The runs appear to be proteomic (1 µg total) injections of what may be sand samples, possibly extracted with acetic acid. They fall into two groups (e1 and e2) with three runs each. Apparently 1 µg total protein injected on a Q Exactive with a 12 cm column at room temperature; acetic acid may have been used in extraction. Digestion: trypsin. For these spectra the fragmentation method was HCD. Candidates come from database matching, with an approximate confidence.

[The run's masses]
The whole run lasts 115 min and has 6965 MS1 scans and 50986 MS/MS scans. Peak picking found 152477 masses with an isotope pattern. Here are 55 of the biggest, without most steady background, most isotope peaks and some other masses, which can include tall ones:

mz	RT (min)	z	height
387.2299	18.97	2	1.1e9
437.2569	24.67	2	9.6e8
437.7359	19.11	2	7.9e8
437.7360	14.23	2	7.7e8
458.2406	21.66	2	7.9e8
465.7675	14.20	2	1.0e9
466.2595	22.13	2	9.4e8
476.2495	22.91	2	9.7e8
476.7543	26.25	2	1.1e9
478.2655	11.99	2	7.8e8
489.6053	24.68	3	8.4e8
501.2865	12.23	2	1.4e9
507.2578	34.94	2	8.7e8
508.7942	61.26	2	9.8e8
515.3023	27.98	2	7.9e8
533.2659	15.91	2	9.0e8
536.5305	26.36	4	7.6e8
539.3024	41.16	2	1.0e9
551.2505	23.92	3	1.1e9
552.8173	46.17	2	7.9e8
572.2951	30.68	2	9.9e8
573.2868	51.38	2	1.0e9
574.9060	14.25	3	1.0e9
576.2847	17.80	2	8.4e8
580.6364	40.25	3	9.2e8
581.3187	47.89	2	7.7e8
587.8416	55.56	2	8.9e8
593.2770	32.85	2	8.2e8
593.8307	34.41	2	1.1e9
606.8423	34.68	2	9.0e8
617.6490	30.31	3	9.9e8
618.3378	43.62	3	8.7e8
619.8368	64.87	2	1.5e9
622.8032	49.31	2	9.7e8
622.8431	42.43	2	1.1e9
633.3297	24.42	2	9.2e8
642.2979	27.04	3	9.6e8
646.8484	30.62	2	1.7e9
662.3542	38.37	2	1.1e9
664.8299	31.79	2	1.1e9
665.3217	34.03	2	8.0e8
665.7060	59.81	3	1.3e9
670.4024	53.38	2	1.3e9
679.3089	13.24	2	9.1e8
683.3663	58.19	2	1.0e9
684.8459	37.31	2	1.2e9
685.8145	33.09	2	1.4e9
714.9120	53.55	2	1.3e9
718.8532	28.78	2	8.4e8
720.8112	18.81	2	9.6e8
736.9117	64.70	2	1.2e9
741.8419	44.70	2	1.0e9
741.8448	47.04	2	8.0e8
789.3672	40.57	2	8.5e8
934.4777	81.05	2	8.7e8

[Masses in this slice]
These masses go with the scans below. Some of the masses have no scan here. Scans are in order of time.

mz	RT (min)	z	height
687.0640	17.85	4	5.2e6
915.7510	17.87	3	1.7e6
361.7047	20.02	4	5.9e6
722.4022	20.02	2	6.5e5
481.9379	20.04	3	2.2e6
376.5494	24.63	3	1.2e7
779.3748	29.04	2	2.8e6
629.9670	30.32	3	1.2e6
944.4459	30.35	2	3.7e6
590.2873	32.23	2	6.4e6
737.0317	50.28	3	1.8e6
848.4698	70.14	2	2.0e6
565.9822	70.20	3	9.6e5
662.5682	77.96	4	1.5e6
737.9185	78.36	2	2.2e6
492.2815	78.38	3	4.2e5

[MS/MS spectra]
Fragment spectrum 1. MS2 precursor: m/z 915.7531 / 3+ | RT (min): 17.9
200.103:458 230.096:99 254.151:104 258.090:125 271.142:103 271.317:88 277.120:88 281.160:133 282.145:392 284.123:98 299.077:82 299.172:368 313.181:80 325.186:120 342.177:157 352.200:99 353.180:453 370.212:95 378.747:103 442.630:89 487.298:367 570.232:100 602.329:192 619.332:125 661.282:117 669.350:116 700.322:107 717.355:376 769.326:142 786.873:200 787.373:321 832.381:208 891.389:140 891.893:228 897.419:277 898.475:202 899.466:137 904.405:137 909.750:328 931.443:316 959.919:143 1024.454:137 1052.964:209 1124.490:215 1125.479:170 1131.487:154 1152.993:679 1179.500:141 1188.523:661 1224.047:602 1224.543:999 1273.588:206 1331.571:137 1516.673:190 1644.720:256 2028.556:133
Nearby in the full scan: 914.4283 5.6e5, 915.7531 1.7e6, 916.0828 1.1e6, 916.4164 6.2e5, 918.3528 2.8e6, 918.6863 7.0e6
Proposed peptide: QAVAAGGSGGAHHGAGGAGGGNDVDDDLQAR
Estimated confidence: secure
Labelled peaks: [(200.103, "b2"), (281.160, "b3-H2O"), (282.145, "b3-NH3"), (299.172, "b3"), (352.200, "b4-H2O"), (353.180, "b4-NH3"), (370.212, "b4"), (487.298, "y4"), (602.329, "y5"), (700.322, "y6-NH3"), (717.355, "y6"), (832.381, "y7"), (891.389, "y19^2"), (891.893, "y19^2 iso1"), (909.750, "precursor-H2O^3"), (931.443, "y8"), (959.919, "y20^2"), (1124.490, "y25^2"), (1152.993, "y26^2"), (1179.500, "y27-H2O^2"), (1188.523, "y27^2"), (1224.047, "y28^2"), (1224.543, "y28^2 iso1"), (1273.588, "y29^2"), (1331.571, "y13"), (1516.673, "y16"), (1644.720, "y18")]

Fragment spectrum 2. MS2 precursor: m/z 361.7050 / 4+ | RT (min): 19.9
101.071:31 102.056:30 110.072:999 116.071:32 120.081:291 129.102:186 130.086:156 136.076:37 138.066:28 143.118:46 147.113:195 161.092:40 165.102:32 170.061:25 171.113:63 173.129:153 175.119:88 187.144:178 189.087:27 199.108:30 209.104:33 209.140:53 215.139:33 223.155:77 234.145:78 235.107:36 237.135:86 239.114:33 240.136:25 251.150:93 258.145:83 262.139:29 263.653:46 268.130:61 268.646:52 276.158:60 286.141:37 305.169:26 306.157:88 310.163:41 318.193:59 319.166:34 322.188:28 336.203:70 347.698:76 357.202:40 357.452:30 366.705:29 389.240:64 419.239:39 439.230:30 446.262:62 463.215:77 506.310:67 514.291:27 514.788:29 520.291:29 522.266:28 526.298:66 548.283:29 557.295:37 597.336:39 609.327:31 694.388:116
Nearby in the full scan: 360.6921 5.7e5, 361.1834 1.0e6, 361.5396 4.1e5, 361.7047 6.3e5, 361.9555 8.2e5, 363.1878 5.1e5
Proposed peptide: PTSLHTIPAHIEK
Estimated confidence: secure
Labelled peaks: [(102.056, "E immonium"), (110.072, "H immonium"), (129.102, "y1-H2O"), (130.086, "y1-NH3"), (147.113, "y1"), (161.092, "int. TS-CO"), (171.113, "a2"), (187.144, "int. TI-CO"), (189.087, "int. TS"), (199.108, "b2"), (209.104, "int. AH"), (215.139, "int. TI"), (223.155, "int. LH-CO"), (239.114, "int. HT"), (251.150, "int. LH"), (258.145, "a3"), (263.653, "y4^2"), (268.130, "b3-H2O"), (268.646, "b5^2"), (276.158, "y2"), (286.141, "b3"), (306.157, "int. PAH"), (310.163, "b6-H2O^2"), (319.166, "b6^2"), (322.188, "int. AHI"), (347.698, "y6^2"), (357.202, "precursor-H2O^4"), (357.452, "precursor-NH3^4"), (366.705, "b7-H2O^2"), (389.240, "y3"), (419.239, "int. IPAH"), (439.230, "int. TSLH"), (514.291, "y9-H2O^2"), (514.788, "y9-H2O^2 iso1"), (526.298, "y4"), (548.283, "int. PAHIE"), (597.336, "y5"), (694.388, "y6")]

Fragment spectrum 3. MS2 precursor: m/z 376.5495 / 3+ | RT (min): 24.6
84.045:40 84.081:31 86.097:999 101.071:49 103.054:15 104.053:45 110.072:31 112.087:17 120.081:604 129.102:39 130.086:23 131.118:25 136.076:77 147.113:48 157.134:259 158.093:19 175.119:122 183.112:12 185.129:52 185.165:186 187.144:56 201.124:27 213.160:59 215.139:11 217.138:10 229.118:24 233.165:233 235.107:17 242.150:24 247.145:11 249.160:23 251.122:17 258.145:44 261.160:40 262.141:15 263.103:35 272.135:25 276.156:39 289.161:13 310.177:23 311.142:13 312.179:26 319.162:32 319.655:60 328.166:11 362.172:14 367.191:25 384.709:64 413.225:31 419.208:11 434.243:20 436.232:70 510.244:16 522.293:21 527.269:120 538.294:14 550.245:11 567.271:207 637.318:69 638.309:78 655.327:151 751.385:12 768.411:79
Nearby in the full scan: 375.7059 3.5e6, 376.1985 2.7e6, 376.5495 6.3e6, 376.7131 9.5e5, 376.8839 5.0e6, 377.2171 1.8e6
Proposed peptide: FIVLQNTHR
Estimated confidence: secure
Labelled peaks: [(84.045, "Q-NH3 immonium"), (86.097, "L/I immonium"), (101.071, "Q immonium"), (110.072, "H immonium"), (112.087, "R-NH3 immonium"), (120.081, "F immonium"), (158.093, "y1-NH3"), (175.119, "y1"), (185.165, "int. IV-CO"), (213.160, "int. IV"), (233.165, "a2"), (242.150, "int. LQ"), (261.160, "b2"), (312.179, "y2"), (319.162, "y5-H2O^2"), (319.655, "y5-NH3^2"), (328.166, "y5^2"), (384.709, "y6^2"), (413.225, "y3"), (434.243, "y7^2"), (510.244, "y4-NH3"), (527.269, "y4"), (637.318, "y5-H2O"), (655.327, "y5"), (751.385, "y6-NH3"), (768.411, "y6")]

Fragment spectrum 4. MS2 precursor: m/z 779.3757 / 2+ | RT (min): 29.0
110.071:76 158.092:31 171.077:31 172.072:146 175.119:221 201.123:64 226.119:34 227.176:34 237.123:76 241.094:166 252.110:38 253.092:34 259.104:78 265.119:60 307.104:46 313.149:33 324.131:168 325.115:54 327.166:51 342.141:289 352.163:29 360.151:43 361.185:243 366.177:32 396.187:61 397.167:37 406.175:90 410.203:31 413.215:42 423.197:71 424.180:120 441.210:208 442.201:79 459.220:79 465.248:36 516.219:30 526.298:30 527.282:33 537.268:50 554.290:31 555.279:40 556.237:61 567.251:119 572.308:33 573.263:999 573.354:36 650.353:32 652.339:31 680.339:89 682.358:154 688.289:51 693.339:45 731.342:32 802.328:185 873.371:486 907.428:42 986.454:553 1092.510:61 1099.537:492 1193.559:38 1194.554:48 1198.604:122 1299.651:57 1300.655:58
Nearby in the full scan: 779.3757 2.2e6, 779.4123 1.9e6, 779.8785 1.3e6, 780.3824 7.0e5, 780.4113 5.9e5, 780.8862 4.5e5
Proposed peptide: NGSTVILANDPDADR
Estimated confidence: probable
Labelled peaks: [(158.092, "y1-NH3"), (172.072, "b2"), (175.119, "y1"), (201.123, "int. TV"), (227.176, "int. IL"), (241.094, "b3-H2O"), (259.104, "b3"), (342.141, "b4-H2O"), (360.151, "b4"), (361.185, "y3"), (441.210, "b5-H2O"), (459.220, "b5"), (554.290, "b6-H2O"), (555.279, "b6-NH3"), (556.237, "y5-NH3"), (572.308, "b6"), (573.263, "y5"), (688.289, "y6"), (802.328, "y7"), (873.371, "y8"), (986.454, "y9"), (1099.537, "y10"), (1198.604, "y11"), (1299.651, "y12"), (1300.655, "y12 iso1")]

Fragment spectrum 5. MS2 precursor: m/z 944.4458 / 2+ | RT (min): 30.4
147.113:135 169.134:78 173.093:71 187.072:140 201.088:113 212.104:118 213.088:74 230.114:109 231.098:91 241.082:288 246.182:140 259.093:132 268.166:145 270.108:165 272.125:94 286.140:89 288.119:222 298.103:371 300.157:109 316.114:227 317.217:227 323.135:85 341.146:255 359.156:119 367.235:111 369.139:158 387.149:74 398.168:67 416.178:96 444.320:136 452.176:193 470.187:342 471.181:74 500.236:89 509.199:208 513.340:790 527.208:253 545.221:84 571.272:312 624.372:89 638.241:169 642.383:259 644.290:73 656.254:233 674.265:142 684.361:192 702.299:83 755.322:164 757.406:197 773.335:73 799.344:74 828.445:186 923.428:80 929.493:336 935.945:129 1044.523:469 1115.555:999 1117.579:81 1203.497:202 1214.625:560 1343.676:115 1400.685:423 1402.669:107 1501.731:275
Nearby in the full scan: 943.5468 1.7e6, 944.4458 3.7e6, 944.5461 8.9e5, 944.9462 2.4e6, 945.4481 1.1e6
Proposed peptide: EEGATGEVADTADEPVAVK
Estimated confidence: secure
Labelled peaks: [(147.113, "y1"), (173.093, "int. AT"), (187.072, "int. EG"), (212.104, "int. GAT-H2O"), (230.114, "int. GAT"), (231.098, "a2"), (241.082, "b2-H2O"), (246.182, "y2"), (259.093, "b2"), (268.166, "int. PVA"), (286.140, "int. GEV"), (288.119, "a3"), (298.103, "b3-H2O"), (300.157, "int. EVA"), (316.114, "b3"), (317.217, "y3"), (359.156, "a4"), (367.235, "int. PVAV"), (369.139, "b4-H2O"), (387.149, "b4"), (470.187, "b5-H2O"), (513.340, "y5"), (527.208, "b6-H2O"), (545.221, "b6"), (624.372, "y6-H2O"), (642.383, "y6"), (656.254, "b7-H2O"), (674.265, "b7"), (755.322, "b8-H2O"), (757.406, "y7"), (773.335, "b8"), (828.445, "y8"), (929.493, "y9"), (935.945, "precursor-NH3^2"), (1044.523, "y10"), (1115.555, "y11"), (1214.625, "y12"), (1343.676, "y13"), (1400.685, "y14"), (1501.731, "y15")]

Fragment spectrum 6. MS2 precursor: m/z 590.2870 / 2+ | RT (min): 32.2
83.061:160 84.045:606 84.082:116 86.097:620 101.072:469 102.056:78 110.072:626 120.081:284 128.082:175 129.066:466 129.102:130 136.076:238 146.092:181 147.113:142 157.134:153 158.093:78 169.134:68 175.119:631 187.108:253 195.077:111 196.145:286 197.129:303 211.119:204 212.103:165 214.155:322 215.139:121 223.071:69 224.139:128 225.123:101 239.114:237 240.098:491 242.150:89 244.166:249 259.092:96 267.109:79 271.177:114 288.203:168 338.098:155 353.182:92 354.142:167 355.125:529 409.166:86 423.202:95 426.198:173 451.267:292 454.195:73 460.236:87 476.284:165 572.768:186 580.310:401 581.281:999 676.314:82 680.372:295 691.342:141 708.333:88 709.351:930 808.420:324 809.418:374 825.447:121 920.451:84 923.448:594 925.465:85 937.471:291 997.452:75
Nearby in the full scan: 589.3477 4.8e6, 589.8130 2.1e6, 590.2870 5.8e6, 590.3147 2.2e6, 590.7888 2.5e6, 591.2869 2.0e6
Proposed peptide: QQDVEEYIR
Estimated confidence: secure
Labelled peaks: [(84.045, "E-H2O immonium"), (86.097, "L/I immonium"), (101.072, "a1"), (102.056, "E immonium"), (136.076, "Y immonium"), (158.093, "y1-NH3"), (175.119, "y1"), (239.114, "b2-H2O"), (240.098, "b2-NH3"), (259.092, "int. EE"), (271.177, "y2-NH3"), (288.203, "y2"), (354.142, "b3-H2O"), (355.125, "b3-NH3"), (451.267, "y3"), (454.195, "b4-NH3"), (580.310, "y4"), (581.281, "precursor-H2O^2"), (691.342, "y5-H2O"), (709.351, "y5"), (808.420, "y6"), (923.448, "y7")]

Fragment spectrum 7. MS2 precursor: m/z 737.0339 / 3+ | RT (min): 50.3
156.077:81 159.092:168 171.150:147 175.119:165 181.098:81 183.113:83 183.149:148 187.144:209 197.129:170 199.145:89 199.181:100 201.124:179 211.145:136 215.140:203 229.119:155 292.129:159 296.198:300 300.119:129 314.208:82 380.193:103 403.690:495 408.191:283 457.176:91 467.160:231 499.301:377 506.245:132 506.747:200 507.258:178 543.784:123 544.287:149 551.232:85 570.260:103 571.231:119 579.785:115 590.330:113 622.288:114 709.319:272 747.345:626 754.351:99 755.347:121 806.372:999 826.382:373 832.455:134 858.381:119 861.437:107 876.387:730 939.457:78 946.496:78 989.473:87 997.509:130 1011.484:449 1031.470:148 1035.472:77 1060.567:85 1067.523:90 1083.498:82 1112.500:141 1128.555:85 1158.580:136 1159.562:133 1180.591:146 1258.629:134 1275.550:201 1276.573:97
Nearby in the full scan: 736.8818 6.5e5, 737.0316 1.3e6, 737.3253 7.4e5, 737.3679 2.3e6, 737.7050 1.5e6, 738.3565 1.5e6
Proposed peptide: LDPIIHELENGTAPSDVC[Carbamidomethyl]TK
Estimated confidence: probable
Labelled peaks: [(201.124, "a2"), (229.119, "b2"), (300.119, "int. PSD"), (380.193, "int. IHE"), (403.690, "y7^2"), (408.191, "y3"), (507.258, "y4"), (590.330, "int. PIIHE"), (622.288, "y5"), (709.319, "y6"), (806.372, "y7"), (1035.472, "y10"), (1060.567, "b9")]

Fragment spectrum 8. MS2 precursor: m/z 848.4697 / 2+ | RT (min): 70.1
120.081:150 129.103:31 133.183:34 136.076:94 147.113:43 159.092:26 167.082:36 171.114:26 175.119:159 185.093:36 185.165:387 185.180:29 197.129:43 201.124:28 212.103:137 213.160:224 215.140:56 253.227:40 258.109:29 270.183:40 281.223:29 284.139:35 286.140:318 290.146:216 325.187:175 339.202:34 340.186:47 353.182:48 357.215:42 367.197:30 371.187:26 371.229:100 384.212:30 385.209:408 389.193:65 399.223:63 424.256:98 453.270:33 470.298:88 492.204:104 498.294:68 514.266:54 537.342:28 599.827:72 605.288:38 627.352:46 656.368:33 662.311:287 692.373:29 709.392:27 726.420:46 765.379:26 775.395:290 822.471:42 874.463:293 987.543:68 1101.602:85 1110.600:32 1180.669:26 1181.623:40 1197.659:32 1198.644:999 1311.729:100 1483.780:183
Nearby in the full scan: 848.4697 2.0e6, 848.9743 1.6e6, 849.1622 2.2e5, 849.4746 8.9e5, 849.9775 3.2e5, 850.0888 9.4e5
Proposed peptide: VIGDLPNIVIGISDDR
Estimated confidence: secure
Labelled peaks: [(171.114, "int. IG"), (175.119, "y1"), (185.165, "a2"), (201.124, "int. IS"), (212.103, "int. PN"), (213.160, "b2"), (270.183, "b3"), (286.140, "int. IGD"), (290.146, "y2"), (325.187, "int. LPN"), (357.215, "a4"), (367.197, "b4-H2O"), (371.229, "int. IGIS"), (385.209, "b4"), (399.223, "int. IGDL"), (424.256, "int. PNIV"), (470.298, "a5"), (492.204, "y4"), (498.294, "b5"), (537.342, "int. PNIVI"), (599.827, "y11^2"), (605.288, "y5"), (656.368, "y12^2"), (662.311, "y6"), (709.392, "b7"), (775.395, "y7"), (822.471, "b8"), (874.463, "y8"), (987.543, "y9"), (1181.623, "y11-NH3"), (1198.644, "y11"), (1311.729, "y12"), (1483.780, "y14")]

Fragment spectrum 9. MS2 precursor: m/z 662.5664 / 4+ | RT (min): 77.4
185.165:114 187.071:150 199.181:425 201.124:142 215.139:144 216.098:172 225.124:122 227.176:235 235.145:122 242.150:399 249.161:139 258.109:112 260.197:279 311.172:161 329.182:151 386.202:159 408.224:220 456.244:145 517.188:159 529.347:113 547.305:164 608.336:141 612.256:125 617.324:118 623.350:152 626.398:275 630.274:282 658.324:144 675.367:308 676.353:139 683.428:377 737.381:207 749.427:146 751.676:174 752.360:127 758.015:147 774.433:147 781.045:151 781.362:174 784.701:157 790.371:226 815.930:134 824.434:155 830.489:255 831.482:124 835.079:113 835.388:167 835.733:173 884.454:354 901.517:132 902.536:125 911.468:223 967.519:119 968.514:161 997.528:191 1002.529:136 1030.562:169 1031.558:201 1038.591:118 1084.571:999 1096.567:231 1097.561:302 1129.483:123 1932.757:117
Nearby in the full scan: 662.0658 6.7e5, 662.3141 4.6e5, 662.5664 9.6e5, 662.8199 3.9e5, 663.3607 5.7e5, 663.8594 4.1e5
Proposed peptide: none found

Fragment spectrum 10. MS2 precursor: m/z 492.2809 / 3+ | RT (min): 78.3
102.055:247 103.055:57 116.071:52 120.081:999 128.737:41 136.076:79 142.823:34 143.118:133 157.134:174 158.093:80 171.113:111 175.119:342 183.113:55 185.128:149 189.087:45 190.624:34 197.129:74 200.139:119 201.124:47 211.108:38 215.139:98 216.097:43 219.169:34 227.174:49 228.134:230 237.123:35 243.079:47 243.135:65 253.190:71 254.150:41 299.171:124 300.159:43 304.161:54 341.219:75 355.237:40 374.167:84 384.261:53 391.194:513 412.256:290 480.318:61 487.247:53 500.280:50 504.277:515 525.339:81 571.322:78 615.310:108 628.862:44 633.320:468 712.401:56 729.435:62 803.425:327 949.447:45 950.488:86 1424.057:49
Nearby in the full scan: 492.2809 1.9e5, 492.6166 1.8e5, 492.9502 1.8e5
Proposed peptide: LALNIFGLELSER
Estimated confidence: secure
Labelled peaks: [(102.055, "E immonium"), (120.081, "F immonium"), (143.118, "int. GL-CO"), (157.134, "a2"), (158.093, "y1-NH3"), (171.113, "int. GL"), (175.119, "y1"), (183.113, "int. LS-H2O"), (185.128, "b2"), (200.139, "int. LN-CO"), (201.124, "int. LS"), (215.139, "int. LE-CO"), (228.134, "int. LN"), (243.135, "int. LE"), (299.171, "int. ALN"), (304.161, "y2"), (341.219, "int. LNI"), (374.167, "y3-NH3"), (384.261, "a4"), (391.194, "y3"), (412.256, "b4"), (487.247, "y4-NH3"), (504.277, "y4"), (525.339, "b5"), (615.310, "y5-H2O"), (633.320, "y5"), (712.401, "b7-NH3"), (729.435, "b7"), (803.425, "y7"), (950.488, "y8")]

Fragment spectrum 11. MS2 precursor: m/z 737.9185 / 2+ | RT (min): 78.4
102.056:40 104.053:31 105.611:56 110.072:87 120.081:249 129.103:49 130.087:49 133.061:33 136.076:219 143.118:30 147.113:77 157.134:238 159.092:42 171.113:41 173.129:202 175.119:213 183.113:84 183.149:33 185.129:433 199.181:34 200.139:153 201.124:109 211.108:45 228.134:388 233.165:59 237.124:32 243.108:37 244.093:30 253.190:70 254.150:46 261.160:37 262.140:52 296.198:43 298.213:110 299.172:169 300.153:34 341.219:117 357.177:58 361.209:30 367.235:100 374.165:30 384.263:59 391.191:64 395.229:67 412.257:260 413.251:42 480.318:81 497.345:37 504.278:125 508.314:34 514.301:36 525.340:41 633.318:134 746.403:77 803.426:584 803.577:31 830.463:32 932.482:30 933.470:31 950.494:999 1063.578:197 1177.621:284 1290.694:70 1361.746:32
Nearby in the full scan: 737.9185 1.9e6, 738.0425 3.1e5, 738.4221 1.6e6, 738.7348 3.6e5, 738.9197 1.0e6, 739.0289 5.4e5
Same neutral mass as scan 10, in a different charge state and at about the same time. Shared peaks include that scan's b4, b5, y1, y3, y4, y5, y7 and y8.
Proposed peptide: LALNIFGLELSER
Estimated confidence: secure
Labelled peaks: [(102.056, "E immonium"), (120.081, "F immonium"), (143.118, "int. GL-CO"), (157.134, "a2"), (171.113, "int. GL"), (173.129, "int. LS-CO"), (175.119, "y1"), (183.113, "int. LS-H2O"), (185.129, "b2"), (200.139, "int. LN-CO"), (201.124, "int. LS"), (228.134, "int. LN"), (233.165, "int. IF-CO"), (261.160, "int. IF"), (298.213, "b3"), (299.172, "int. ALN"), (300.153, "int. GLE"), (341.219, "int. LNI"), (374.165, "y3-NH3"), (384.263, "a4"), (391.191, "y3"), (395.229, "b4-NH3"), (412.257, "b4"), (497.345, "a5"), (504.278, "y4"), (508.314, "b5-NH3"), (525.340, "b5"), (633.318, "y5"), (746.403, "y6"), (803.426, "y7"), (932.482, "y8-H2O"), (933.470, "y8-NH3"), (950.494, "y8"), (1063.578, "y9"), (1177.621, "y10"), (1290.694, "y11"), (1361.746, "y12")]

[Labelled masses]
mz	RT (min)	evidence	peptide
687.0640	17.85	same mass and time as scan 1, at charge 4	QAVAAGGSGGAHHGAGGAGGGNDVDDDLQAR
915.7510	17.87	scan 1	QAVAAGGSGGAHHGAGGAGGGNDVDDDLQAR
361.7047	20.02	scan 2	PTSLHTIPAHIEK
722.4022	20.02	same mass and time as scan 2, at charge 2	PTSLHTIPAHIEK
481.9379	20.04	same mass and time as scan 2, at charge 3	PTSLHTIPAHIEK
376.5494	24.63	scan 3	FIVLQNTHR
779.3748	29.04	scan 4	NGSTVILANDPDADR
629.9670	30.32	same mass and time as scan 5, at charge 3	EEGATGEVADTADEPVAVK
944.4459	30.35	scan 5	EEGATGEVADTADEPVAVK
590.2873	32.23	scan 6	QQDVEEYIR
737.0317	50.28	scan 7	LDPIIHELENGTAPSDVC[Carbamidomethyl]TK
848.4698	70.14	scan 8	VIGDLPNIVIGISDDR
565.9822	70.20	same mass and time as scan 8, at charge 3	VIGDLPNIVIGISDDR
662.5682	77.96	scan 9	unlabelled
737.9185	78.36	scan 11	LALNIFGLELSER
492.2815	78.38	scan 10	LALNIFGLELSER